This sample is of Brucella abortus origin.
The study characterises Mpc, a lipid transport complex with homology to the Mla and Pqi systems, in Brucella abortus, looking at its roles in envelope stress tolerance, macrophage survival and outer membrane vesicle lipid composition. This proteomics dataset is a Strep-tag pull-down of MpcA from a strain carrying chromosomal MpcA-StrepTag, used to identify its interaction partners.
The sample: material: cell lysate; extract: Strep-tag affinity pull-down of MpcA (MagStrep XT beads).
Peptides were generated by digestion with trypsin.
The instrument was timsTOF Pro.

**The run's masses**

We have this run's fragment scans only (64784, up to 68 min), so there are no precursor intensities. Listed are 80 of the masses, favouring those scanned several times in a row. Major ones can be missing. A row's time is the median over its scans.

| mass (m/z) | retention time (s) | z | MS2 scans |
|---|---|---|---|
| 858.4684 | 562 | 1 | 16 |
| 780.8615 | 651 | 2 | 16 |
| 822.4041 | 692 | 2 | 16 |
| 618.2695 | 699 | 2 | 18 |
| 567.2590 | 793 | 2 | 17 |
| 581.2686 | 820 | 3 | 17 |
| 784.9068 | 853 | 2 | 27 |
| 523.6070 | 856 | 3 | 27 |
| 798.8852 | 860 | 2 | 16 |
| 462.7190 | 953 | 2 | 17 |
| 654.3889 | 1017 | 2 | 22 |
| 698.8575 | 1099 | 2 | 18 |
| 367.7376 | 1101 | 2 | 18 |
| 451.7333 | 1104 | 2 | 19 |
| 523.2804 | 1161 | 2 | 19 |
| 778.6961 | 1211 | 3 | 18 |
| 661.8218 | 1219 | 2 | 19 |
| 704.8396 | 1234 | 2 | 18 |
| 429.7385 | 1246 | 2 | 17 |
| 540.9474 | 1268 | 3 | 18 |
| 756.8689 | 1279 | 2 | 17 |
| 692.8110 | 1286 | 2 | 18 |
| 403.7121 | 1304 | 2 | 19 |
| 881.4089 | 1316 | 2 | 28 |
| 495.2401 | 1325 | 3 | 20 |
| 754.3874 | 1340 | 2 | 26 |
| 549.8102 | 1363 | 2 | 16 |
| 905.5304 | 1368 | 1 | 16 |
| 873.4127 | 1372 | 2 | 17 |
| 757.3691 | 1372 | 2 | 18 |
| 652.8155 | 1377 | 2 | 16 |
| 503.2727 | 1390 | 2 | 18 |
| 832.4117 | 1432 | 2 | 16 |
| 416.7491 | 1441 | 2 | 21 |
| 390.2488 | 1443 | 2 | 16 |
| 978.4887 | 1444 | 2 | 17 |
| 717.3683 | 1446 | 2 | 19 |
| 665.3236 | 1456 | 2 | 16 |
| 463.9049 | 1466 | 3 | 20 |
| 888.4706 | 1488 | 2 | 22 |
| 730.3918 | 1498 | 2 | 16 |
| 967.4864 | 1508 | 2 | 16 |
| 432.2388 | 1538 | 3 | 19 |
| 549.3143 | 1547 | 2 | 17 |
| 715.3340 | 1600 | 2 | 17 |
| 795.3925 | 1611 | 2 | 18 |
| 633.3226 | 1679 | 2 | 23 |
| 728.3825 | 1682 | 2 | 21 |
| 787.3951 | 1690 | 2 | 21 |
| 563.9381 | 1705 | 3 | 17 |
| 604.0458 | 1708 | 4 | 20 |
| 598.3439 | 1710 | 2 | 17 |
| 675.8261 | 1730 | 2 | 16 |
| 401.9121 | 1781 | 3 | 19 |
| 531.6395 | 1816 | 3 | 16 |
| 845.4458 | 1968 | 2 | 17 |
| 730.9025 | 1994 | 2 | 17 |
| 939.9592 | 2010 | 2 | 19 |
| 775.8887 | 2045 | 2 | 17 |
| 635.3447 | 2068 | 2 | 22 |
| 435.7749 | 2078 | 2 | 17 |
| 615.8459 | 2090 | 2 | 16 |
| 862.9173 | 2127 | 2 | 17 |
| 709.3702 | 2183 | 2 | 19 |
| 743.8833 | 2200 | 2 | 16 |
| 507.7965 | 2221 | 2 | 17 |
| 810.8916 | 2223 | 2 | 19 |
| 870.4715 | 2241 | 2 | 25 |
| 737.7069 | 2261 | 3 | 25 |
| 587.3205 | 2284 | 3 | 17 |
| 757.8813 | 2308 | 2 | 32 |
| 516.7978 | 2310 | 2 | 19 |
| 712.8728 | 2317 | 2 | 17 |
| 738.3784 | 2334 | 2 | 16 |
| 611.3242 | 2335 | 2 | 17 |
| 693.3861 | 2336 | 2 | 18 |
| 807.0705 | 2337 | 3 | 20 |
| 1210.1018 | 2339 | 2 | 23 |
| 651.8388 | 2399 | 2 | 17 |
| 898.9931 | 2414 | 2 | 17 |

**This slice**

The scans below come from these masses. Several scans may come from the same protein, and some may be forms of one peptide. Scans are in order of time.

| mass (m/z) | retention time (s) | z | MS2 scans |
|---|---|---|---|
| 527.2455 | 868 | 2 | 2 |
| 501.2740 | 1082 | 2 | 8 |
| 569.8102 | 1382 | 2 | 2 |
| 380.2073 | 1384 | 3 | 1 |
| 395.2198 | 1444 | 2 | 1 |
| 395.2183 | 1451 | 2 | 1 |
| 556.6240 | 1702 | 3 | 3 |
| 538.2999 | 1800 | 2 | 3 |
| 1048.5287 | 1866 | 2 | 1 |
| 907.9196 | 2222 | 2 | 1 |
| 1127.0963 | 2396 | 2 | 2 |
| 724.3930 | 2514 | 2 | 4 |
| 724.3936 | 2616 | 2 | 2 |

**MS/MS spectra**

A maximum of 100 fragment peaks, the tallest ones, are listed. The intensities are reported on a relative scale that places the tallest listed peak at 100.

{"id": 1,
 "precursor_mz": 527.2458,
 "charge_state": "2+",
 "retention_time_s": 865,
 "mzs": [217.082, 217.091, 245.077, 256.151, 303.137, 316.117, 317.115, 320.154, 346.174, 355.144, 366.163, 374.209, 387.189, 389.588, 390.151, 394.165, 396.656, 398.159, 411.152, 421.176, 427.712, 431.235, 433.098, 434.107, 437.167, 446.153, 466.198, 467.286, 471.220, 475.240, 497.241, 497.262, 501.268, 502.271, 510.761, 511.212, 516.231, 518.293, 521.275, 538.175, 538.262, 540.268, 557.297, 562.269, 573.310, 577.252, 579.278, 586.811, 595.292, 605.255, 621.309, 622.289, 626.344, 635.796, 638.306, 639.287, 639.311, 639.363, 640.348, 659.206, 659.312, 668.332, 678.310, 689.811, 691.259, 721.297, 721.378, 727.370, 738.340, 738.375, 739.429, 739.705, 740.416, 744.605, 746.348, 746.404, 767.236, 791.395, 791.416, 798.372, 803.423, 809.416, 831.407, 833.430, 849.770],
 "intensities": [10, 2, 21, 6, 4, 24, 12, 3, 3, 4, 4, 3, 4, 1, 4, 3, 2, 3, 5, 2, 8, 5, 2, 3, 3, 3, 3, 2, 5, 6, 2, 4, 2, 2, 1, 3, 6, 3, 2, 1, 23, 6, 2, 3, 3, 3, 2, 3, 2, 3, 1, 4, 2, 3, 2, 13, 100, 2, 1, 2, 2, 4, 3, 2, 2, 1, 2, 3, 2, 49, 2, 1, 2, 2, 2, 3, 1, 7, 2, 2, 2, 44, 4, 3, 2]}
Interpreted peaks: y4 (538.26), y5 +T (639.31), y6 +V (738.38), y7 +A (809.42), b2 +DE (245.08), b3 +A (316.12), b5 +VT (516.23), y5-NH3 (622.29), a2 (217.08)
Peptide candidates:
#1 DEAVTYEAR, very strong, 99%

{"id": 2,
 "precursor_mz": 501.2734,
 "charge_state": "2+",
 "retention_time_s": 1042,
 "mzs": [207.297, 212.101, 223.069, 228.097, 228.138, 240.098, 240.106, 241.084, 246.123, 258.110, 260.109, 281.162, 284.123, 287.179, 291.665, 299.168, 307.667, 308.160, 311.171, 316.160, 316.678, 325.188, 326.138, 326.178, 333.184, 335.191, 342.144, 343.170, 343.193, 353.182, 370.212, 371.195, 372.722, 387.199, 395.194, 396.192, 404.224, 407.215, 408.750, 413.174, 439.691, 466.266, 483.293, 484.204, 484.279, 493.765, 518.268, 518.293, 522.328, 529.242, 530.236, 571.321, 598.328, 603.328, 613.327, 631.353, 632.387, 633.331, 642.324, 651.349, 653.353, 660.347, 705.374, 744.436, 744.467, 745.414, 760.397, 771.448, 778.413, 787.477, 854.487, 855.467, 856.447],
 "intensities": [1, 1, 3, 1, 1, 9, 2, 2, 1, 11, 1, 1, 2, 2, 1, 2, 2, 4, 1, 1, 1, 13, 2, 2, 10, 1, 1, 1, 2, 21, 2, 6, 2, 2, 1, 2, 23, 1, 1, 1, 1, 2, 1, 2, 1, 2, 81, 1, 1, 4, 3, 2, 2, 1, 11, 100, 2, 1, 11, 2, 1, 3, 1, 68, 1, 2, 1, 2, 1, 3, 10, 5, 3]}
Interpreted peaks: y3 +ASR (333.18), y4 +A (404.22), y5 +N (518.27), y6 +L (631.35), y7 +I (744.44), y7²⁺ (372.72), b2 +EQ (258.11), b3 +I (371.20), b4 +L (484.28), b5 +N (598.33), y3-NH3 (316.16), y4-NH3 (387.20), y6-NH3²⁺ (307.67), y8-H2O (854.49), y8-NH3 (855.47), b2-H2O (240.10), b2-NH3 (241.08), b3-H2O (353.18), b4-H2O (466.27), b6-H2O (651.35), a3 (343.19), int. LNAA (370.21)
Peptide candidates:
#1 EQILNAASR, very strong, 99%

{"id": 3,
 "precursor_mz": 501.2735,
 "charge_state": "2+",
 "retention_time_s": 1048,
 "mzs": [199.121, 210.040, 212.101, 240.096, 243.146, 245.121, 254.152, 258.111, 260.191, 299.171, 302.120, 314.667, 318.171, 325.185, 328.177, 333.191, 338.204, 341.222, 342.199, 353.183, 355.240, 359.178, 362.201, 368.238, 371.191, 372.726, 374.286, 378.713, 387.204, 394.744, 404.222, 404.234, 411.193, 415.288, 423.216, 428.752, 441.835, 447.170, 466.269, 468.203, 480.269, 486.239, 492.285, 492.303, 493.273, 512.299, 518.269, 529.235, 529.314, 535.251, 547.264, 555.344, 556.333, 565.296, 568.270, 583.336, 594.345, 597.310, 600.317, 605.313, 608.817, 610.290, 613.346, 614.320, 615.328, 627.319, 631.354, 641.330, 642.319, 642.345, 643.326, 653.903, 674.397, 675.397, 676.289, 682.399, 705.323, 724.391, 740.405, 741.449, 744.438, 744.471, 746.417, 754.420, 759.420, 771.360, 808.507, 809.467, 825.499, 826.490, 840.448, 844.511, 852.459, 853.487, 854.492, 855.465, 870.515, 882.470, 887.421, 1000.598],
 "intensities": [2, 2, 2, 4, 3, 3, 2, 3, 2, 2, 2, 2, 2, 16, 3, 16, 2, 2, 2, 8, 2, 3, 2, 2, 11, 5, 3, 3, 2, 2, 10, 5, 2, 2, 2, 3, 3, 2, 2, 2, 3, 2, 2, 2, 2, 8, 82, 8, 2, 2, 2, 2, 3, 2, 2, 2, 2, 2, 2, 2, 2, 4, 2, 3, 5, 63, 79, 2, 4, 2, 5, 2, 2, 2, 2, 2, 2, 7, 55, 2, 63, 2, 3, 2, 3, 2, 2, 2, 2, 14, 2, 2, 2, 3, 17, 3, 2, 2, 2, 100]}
Same precursor as scan 2 and at about the same time. The peaks in common include scan 2's b2, b3, y3, y4, y5, y6, y7 and y7²⁺.
Interpreted peaks: y3 +ASR (333.19), y4 +A (404.22), y5 +N (518.27), y6 +L (631.35), y7 +I (744.44), y7²⁺ (372.73), b2 +EQ (258.11), b3 +I (371.19), b7 (740.41), y2-NH3 (245.12), y4-NH3 (387.20), y6-H2O (613.35), y6-NH3 (614.32), y8-H2O (854.49), y8-NH3 (855.47), b2-H2O (240.10), b3-H2O (353.18), b4-H2O (466.27), int. LNA (299.17), int. ILN (341.22)
Peptide candidates:
#1 EQILNAASR, very strong, 99%

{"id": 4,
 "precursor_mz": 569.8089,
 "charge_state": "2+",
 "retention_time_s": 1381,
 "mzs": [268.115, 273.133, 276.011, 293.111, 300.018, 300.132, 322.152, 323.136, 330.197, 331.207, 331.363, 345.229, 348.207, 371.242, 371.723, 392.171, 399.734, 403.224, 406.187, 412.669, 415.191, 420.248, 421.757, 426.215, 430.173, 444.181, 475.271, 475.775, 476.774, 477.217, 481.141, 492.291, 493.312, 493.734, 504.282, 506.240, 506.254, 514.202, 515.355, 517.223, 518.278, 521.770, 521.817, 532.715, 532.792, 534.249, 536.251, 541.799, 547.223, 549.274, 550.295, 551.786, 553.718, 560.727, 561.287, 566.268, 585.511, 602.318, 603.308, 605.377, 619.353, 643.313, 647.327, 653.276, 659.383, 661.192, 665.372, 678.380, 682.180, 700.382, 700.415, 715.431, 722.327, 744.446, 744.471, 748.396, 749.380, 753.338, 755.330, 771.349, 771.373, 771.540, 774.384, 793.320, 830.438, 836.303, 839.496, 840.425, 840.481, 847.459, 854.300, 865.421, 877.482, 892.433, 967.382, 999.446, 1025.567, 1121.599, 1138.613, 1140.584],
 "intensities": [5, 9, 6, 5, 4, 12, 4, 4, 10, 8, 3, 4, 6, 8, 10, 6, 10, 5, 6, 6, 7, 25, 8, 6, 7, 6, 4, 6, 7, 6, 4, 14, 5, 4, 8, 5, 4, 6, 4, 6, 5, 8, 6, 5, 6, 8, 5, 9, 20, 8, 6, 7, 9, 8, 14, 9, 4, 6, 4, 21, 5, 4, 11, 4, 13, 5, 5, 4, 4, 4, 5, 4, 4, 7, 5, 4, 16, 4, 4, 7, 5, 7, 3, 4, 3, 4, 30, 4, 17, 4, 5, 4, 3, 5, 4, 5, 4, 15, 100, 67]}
Interpreted peaks: y3 +AVR (345.23), y4 +F (492.29), y5 +I (605.38), y6²⁺ +H (371.72), y7 +P (839.50), y7²⁺ (420.25), b4 (300.13), b6 +PH (534.25), b7 +I (647.33), b9 +FA (865.42), y4-NH3 (475.27), y9-NH3²⁺ (504.28), y10-NH3²⁺ (532.79), b6-NH3 (517.22), p-NH3²⁺ (561.29), p (1138.61)
Peptide candidates:
#1 GGGQPHIFAVR, very strong, 99%

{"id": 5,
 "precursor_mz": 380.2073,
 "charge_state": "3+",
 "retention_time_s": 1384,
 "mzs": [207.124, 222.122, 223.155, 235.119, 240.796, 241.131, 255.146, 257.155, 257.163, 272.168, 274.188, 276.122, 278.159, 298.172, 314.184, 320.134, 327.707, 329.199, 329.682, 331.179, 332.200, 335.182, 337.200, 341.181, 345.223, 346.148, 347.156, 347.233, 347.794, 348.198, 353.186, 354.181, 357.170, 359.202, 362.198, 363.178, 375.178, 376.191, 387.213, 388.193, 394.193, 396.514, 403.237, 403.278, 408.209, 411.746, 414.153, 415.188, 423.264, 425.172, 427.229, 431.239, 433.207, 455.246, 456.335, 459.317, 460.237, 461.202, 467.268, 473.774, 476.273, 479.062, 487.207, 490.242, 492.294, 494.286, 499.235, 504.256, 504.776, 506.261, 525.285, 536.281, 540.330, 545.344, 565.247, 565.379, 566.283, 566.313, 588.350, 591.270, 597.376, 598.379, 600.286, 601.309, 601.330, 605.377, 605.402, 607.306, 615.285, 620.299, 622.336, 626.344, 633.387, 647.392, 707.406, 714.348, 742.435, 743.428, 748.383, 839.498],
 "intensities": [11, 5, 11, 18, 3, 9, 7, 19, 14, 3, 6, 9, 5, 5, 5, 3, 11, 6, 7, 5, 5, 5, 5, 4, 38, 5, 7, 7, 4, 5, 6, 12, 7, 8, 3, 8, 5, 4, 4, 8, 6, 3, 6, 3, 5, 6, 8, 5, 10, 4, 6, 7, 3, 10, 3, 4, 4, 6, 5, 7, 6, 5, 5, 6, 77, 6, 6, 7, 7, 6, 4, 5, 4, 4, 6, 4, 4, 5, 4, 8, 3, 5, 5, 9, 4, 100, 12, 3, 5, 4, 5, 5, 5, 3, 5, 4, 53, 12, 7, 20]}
Same neutral mass as scan 4, at another charge and at about the same time. The peaks in common include scan 4's y3, y4, y5 and y7.
Interpreted peaks: y2 +VR (274.19), y3 +A (345.22), y4 +F (492.29), y5 +I (605.38), y6 +H (742.44), y7 +P (839.50), y2-NH3 (257.16), y5-NH3 (588.35), int. IFA (332.20), int. QPH (363.18), int. PHIFA (566.31)
Peptide candidates:
#1 GGGQPHIFAVR, very strong, 99%

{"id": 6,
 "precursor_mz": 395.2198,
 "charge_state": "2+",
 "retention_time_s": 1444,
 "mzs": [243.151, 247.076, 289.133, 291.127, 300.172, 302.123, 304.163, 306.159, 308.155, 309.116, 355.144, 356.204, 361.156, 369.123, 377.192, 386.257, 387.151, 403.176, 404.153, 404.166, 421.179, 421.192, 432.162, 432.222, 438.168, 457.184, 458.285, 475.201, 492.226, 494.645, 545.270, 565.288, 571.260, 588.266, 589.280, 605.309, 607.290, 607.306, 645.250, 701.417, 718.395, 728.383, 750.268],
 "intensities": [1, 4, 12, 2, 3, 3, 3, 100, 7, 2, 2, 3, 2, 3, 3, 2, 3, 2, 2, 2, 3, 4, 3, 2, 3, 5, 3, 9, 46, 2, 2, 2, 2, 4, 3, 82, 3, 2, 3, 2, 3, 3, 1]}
Interpreted peaks: y2 +MR (306.16), y3 +D (421.19), y4 +A (492.23), y5 +I (605.31), y6 +L (718.40), y2-NH3 (289.13), y3-H2O (403.18), y3-NH3 (404.17), y4-NH3 (475.20), int. DM (247.08)
Peptide candidates:
#1 ALIADMR, very strong, 99%

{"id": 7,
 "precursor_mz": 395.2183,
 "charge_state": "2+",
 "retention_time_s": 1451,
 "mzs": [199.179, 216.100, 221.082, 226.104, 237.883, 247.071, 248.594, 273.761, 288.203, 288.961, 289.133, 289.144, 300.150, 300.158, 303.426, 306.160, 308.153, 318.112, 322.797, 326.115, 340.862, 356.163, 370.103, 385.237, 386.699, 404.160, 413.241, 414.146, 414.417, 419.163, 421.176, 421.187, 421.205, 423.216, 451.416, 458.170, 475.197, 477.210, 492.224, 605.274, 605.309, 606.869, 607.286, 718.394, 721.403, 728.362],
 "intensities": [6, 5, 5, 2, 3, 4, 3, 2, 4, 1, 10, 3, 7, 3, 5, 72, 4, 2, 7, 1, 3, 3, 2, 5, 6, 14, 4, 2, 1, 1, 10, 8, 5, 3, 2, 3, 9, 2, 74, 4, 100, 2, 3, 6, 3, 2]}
The same precursor as scan 6 and at about the same time. The peaks in common include scan 6's y2, y3, y4, y5 and y6.
Interpreted peaks: y2 +MR (306.16), y3 +D (421.19), y4 +A (492.22), y5 +I (605.31), y6 +L (718.39), y2-NH3 (289.13), y3-NH3 (404.16), y4-NH3 (475.20), int. IAD (300.16), int. ADM (318.11), int. LIAD (413.24)
Peptide candidates:
#1 ALIADMR, very strong, 99%

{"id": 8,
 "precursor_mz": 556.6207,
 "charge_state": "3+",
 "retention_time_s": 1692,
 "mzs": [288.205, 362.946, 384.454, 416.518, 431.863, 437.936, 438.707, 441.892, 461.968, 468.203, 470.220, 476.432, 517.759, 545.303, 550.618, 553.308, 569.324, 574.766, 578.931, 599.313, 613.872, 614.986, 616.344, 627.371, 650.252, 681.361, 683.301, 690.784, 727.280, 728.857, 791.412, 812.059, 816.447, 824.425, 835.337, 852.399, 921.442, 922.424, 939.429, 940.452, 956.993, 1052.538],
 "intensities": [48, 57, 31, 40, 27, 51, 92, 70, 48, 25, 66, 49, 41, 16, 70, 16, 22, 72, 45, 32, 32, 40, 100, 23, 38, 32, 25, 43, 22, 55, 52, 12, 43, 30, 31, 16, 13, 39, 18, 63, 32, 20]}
Interpreted peaks: y2 +LR (288.21), y4 +EQ (545.30), y5 +A (616.34), y7 +SL (816.45), b8 (852.40), b9 +S (939.43), b9²⁺ (470.22), b10 +L (1052.54), y5-NH3 (599.31), b9-H2O (921.44), b9-NH3 (922.42), b10-H2O²⁺ (517.76), p-H2O³⁺ (550.62), int. MHAQ (468.20)
Peptide candidates:
#1 IVMHAQN[Deamidated]GSLAEQLR, weak, 45%
#2 IVMHAQ[Deamidated]NGSLAEQLR, very weak, 5%
The site of the modification is ambiguous.

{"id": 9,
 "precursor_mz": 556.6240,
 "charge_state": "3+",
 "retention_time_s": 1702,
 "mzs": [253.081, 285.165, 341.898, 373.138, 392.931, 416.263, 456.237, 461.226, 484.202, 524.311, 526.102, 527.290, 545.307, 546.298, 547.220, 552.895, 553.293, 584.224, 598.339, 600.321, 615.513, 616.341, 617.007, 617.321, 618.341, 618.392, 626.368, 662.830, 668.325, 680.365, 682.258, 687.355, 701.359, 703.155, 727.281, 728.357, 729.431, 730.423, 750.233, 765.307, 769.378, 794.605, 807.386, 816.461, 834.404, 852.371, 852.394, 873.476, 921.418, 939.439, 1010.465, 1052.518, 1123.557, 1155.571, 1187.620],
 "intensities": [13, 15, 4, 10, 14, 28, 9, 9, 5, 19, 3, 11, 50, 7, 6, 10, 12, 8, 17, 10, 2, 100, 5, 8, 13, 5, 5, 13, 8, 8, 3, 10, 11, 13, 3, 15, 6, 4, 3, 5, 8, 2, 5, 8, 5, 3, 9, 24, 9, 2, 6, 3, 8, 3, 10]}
Interpreted peaks: y3 +QLR (416.26), y4 +E (545.31), y5 +A (616.34), y6 +L (729.43), y7 +S (816.46), y8 +G (873.48), y11 +AQN[Deamidated] (1187.62), y12²⁺ +H (662.83), y13²⁺ +M (728.36), b6 (680.37), b8 +N[Deamidated]G (852.39), b9 +S (939.44), b10 +L (1052.52), b11 +A (1123.56), y4-H2O (527.29), y5-H2O (598.34), y14-NH3²⁺ (769.38), b8-H2O (834.40), b9-H2O (921.42)
Peptide candidates:
#1 IVMHAQN[Deamidated]GSLAEQLR, very strong, 98%

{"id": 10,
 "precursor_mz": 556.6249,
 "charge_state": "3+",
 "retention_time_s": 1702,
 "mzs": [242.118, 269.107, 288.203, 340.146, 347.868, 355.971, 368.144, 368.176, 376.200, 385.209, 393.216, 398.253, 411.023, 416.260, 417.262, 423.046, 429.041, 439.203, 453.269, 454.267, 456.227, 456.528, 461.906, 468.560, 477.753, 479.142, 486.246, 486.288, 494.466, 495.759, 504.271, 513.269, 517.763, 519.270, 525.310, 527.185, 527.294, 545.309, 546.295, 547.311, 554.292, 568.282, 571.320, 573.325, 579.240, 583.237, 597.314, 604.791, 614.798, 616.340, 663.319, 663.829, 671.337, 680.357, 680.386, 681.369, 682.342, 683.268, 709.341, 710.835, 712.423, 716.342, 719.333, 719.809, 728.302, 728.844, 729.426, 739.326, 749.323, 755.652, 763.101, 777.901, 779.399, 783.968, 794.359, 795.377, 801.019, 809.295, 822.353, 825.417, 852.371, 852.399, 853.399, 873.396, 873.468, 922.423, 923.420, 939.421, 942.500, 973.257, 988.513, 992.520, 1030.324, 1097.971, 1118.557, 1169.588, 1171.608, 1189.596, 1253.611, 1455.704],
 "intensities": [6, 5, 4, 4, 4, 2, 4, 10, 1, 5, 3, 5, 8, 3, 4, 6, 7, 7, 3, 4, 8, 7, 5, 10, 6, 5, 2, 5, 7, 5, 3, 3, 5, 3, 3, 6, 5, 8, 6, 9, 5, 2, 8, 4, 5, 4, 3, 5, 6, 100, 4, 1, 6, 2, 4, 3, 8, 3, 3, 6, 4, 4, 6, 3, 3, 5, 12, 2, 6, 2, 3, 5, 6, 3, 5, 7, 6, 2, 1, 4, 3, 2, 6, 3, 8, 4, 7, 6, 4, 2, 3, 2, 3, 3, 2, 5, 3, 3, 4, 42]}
The same precursor as scan 9 and at about the same time. Shared peaks include that scan's b6, b8, b9, y3, y4, y5, y6 and y8.
Interpreted peaks: y2 +LR (288.20), y3 +Q (416.26), y4 +E (545.31), y5 +A (616.34), y6 +L (729.43), y8 +GS (873.47), y9 +N[Deamidated] (988.51), y13 (1455.70), y14²⁺ +V (777.90), b6 (680.36), b7 +N[Deamidated] (795.38), b8 +G (852.40), b9 +S (939.42), y3-H2O (398.25), y4-H2O (527.29), y9-NH3²⁺ (486.25), y11-H2O (1169.59), b6-NH3 (663.32), b9-NH3 (922.42), b10-H2O²⁺ (517.76), int. MHA (340.15), int. VMH (368.18)
Peptide candidates:
#1 IVMHAQN[Deamidated]GSLAEQLR, very strong, 99%

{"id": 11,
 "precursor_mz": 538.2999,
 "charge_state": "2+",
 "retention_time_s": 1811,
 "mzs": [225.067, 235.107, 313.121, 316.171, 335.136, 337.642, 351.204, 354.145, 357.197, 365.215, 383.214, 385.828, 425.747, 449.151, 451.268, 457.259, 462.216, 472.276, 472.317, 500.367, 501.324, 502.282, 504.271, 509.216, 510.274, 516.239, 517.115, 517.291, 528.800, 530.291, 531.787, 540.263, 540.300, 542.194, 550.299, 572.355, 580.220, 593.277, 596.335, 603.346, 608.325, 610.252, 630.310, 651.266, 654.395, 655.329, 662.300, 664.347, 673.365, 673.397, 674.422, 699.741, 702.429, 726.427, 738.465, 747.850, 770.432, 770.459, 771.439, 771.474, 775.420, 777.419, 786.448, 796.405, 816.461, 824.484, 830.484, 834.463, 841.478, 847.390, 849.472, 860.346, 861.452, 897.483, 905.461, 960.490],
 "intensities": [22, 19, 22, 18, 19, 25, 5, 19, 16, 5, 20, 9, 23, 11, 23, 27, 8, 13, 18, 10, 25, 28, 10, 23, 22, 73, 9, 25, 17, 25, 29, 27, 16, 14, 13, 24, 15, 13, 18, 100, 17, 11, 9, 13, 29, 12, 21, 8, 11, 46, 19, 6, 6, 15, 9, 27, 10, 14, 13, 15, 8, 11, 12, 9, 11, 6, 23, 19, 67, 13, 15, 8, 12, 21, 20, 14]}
Interpreted peaks: y4 (501.32), y5 +A (572.36), y6 +T (673.40), y7 +P (770.46), y8 +A (841.48), b2 +SF (235.11)
Peptide candidates:
#1 SFAPTANVLR, strong, 90%

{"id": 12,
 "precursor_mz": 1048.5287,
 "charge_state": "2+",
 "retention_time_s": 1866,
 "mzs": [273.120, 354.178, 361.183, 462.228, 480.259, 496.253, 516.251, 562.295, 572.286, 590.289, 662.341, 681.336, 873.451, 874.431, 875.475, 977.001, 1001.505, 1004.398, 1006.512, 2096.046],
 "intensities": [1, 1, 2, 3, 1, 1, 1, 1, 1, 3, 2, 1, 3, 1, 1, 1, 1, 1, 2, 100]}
Interpreted peaks: y3 +ADR (361.18), y4 +T (462.23), y8 (873.45), b3 +SGQ (273.12), b6 +VAF (590.29), b4-H2O (354.18), b6-H2O (572.29), a6 (562.30), p (2096.05)
Peptide candidates:
#1 SGQVAFFAASEKPQSVTADR, strong, 90%

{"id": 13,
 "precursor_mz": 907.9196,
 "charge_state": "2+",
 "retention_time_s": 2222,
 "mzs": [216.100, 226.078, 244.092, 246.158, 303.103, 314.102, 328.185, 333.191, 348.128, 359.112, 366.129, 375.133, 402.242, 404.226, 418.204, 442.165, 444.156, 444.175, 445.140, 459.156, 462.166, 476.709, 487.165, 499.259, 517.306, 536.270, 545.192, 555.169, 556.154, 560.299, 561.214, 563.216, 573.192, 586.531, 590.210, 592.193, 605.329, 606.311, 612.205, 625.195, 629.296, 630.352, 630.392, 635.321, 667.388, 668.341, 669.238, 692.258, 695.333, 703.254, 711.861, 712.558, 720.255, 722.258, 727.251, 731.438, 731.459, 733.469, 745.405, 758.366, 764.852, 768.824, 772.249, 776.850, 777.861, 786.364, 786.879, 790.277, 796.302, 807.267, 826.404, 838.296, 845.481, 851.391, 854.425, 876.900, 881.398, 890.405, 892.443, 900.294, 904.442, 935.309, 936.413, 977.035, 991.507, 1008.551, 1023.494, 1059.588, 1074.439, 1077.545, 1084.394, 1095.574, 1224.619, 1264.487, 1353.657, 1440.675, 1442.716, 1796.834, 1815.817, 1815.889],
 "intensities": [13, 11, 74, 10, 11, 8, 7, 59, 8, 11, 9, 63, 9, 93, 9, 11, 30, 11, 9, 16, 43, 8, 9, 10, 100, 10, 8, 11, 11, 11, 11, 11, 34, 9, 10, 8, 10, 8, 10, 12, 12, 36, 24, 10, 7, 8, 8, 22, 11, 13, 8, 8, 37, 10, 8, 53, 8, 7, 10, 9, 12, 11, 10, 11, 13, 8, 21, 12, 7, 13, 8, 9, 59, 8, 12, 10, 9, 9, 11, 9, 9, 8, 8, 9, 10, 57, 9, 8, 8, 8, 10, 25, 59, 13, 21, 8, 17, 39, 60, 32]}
Interpreted peaks: y2 +AR (246.16), y3 +S (333.19), y4 +A (404.23), y5 +L (517.31), y6 +L (630.39), y7 +T (731.44), y8 +N (845.48), y9 +Y (1008.55), y10 +S (1095.57), y11 +E (1224.62), y12 +E (1353.66), y13 +S (1440.68), y14²⁺ +M (786.36), b2 +DQ (244.09), b3 +M (375.13), b4 +S (462.17), b6 +EE (720.26), b7 +S (807.27), b9 +YN (1084.39), y9-NH3 (991.51), y12-H2O²⁺ (668.34), y14-NH3²⁺ (777.86), b2-H2O (226.08), b4-H2O (444.16), b4-NH3 (445.14), b5-H2O (573.19), a2 (216.10), a6 (692.26)
Peptide candidates:
#1 DQMSEESYNTLLASAR, very strong, 99%

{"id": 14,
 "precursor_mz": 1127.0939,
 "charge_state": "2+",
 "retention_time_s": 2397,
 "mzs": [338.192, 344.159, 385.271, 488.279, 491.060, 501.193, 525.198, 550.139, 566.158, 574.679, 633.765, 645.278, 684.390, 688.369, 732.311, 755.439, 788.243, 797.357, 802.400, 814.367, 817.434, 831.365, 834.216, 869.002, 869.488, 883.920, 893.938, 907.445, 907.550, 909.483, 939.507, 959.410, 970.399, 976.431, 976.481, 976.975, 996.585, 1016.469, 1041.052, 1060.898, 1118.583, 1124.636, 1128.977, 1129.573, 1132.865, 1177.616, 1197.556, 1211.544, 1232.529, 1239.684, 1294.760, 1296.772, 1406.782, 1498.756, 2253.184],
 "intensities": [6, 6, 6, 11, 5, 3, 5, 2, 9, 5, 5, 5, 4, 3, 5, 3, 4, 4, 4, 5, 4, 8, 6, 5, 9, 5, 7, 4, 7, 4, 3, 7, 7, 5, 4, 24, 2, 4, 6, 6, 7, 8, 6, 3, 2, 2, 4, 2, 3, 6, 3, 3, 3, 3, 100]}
Interpreted peaks: y4 (488.28), y7 +APV (755.44), y10 +AGL (996.59), y12 +GA (1124.64), y14 +GL (1294.76), y22²⁺ (1041.05), b7 (645.28), b8 +S (732.31), b11 +VQG (1016.47), b17 (1498.76), y9-H2O (907.55), b9-NH3 (814.37), p-NH3²⁺ (1118.58), p (2253.18)
Peptide candidates:
#1 TATN[Deamidated]GQASVQGLGAAGLAPVAIER, moderate, 80%

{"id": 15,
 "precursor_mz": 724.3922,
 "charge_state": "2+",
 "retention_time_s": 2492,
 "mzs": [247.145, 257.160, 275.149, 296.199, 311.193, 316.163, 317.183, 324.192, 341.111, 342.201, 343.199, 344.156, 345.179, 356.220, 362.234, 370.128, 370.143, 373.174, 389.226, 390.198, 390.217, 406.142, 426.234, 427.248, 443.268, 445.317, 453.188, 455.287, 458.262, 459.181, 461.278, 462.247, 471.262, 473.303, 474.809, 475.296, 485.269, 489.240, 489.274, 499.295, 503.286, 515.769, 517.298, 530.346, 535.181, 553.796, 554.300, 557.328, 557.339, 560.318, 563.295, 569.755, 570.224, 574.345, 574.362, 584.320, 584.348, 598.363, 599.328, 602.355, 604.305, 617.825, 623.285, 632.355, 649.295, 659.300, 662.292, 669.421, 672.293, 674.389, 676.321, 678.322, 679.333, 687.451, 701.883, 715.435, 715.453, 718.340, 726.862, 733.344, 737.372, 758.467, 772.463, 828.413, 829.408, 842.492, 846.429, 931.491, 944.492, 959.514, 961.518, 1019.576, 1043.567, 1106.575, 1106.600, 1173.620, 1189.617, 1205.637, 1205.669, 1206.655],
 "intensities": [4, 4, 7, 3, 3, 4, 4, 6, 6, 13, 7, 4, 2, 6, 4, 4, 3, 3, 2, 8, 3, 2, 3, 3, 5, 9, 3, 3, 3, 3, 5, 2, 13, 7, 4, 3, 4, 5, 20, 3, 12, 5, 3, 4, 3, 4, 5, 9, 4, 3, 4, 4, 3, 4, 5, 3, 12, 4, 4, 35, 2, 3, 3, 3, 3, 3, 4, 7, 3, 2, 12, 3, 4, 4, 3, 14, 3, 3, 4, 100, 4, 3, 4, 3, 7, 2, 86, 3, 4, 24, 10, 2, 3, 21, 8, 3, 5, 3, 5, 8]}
Interpreted peaks: y3 +DQK (390.20), y6 +NTA (676.32), y7 +G (733.34), y8 +L (846.43), y9 +L (959.51), y10 +F (1106.58), y10²⁺ (553.80), y11 +V (1205.64), b3 +EIV (342.20), b4 +F (489.27), b5 +L (602.36), b6 +L (715.44), b7 +G (772.46), b11 (1173.62), y2-H2O (257.16), y3-NH3 (373.17), y6-NH3 (659.30), y8-H2O (828.41), y8-NH3 (829.41), b3-H2O (324.19), b4-H2O (471.26), b5-H2O (584.35), a4 (461.28), a5 (574.36), int. VF (247.15), int. GNTA (344.16), y10²⁺ isotope (554.30)
Peptide candidates:
#1 EIVFLLGNTADQK, very strong, 99%

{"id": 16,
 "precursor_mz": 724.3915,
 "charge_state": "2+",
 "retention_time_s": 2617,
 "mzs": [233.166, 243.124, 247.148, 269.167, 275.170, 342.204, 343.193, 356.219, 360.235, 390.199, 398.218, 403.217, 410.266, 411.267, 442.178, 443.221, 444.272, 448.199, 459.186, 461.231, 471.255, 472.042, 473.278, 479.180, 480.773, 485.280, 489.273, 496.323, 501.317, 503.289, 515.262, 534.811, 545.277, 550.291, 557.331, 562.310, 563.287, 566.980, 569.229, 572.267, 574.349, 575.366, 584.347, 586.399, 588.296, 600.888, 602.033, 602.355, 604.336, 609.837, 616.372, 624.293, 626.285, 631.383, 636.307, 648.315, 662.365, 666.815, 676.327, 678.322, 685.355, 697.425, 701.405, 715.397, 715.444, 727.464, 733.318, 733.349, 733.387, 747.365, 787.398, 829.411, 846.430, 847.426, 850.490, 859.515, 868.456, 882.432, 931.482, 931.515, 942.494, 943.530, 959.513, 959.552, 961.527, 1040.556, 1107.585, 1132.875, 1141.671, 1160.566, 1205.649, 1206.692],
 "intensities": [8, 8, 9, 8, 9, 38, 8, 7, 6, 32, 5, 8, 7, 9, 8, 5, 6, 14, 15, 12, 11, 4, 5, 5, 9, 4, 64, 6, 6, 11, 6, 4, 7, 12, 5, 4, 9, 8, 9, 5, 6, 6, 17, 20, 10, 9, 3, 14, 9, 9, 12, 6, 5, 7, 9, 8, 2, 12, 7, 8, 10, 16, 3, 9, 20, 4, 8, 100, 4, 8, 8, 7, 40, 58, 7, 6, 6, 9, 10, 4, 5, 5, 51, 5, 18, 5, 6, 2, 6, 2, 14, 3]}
The same precursor as scan 15, but 2 min later. The peaks in common include that scan's b5, b6, y3, y6, y7, y8, y9 and y11.
Interpreted peaks: y2 +QK (275.17), y3 +D (390.20), y4 +A (461.23), y6 +NT (676.33), y7 +G (733.35), y8 +L (846.43), y9 +L (959.51), y11 +VF (1205.65), b3 +EIV (342.20), b4 +F (489.27), b5 +L (602.36), b6 +L (715.44), y4-H2O (443.22), y8-NH3 (829.41), y9-NH3 (942.49), y10-NH3²⁺ (545.28), b4-H2O (471.26), b5-H2O (584.35), b6-H2O (697.43), p-H2O²⁺ (715.40)
Peptide candidates:
#1 EIVFLLGNTADQK, very strong, 99%

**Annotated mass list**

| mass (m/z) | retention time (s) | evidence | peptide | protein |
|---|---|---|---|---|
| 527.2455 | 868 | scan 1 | DEAVTYEAR | Cyclic beta 1-2 glucan synthetase (Q57FR0) |
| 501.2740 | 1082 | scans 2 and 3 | EQILNAASR | Cyclic beta 1-2 glucan synthetase (Q57FR0) |
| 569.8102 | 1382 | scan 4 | GGGQPHIFAVR | Cyclic beta 1-2 glucan synthetase (Q57FR0) |
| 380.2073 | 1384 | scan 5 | GGGQPHIFAVR | Cyclic beta 1-2 glucan synthetase (Q57FR0) |
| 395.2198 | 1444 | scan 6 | ALIADMR | Cyclic beta 1-2 glucan synthetase (Q57FR0) |
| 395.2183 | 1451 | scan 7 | ALIADMR | Cyclic beta 1-2 glucan synthetase (Q57FR0) |
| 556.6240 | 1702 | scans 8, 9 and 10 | IVMHAQN[Deamidated]GSLAEQLR | Cyclic beta 1-2 glucan synthetase (Q57FR0) |
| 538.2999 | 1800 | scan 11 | SFAPTANVLR | Cyclic beta 1-2 glucan synthetase (Q57FR0) |
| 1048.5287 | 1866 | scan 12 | SGQVAFFAASEKPQSVTADR | Cyclic beta 1-2 glucan synthetase (Q57FR0) |
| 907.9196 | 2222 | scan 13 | DQMSEESYNTLLASAR | Cyclic beta 1-2 glucan synthetase (Q57FR0) |
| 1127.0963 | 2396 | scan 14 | TATN[Deamidated]GQASVQGLGAAGLAPVAIER (uncertain) | Cyclic beta 1-2 glucan synthetase (Q57FR0), if the peptide is right |
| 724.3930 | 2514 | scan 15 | EIVFLLGNTADQK | Cyclic beta 1-2 glucan synthetase (Q57FR0) |
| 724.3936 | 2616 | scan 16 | EIVFLLGNTADQK | Cyclic beta 1-2 glucan synthetase (Q57FR0) |

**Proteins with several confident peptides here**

- Scans 1, 2, 3, 4, 5, 6, 7, 9, 10, 11, 12, 13, 15 and 16: 9 peptides of Cyclic beta 1-2 glucan synthetase (BruAb1_0108, Q57FR0). These scans cover residues 1967-1977, 1979-2009, 2158-2176, 2265-2284, 2333-2345, 2349-2355 and 2438-2446 of its 2867 residues. Scans 8 and 14 may belong here too.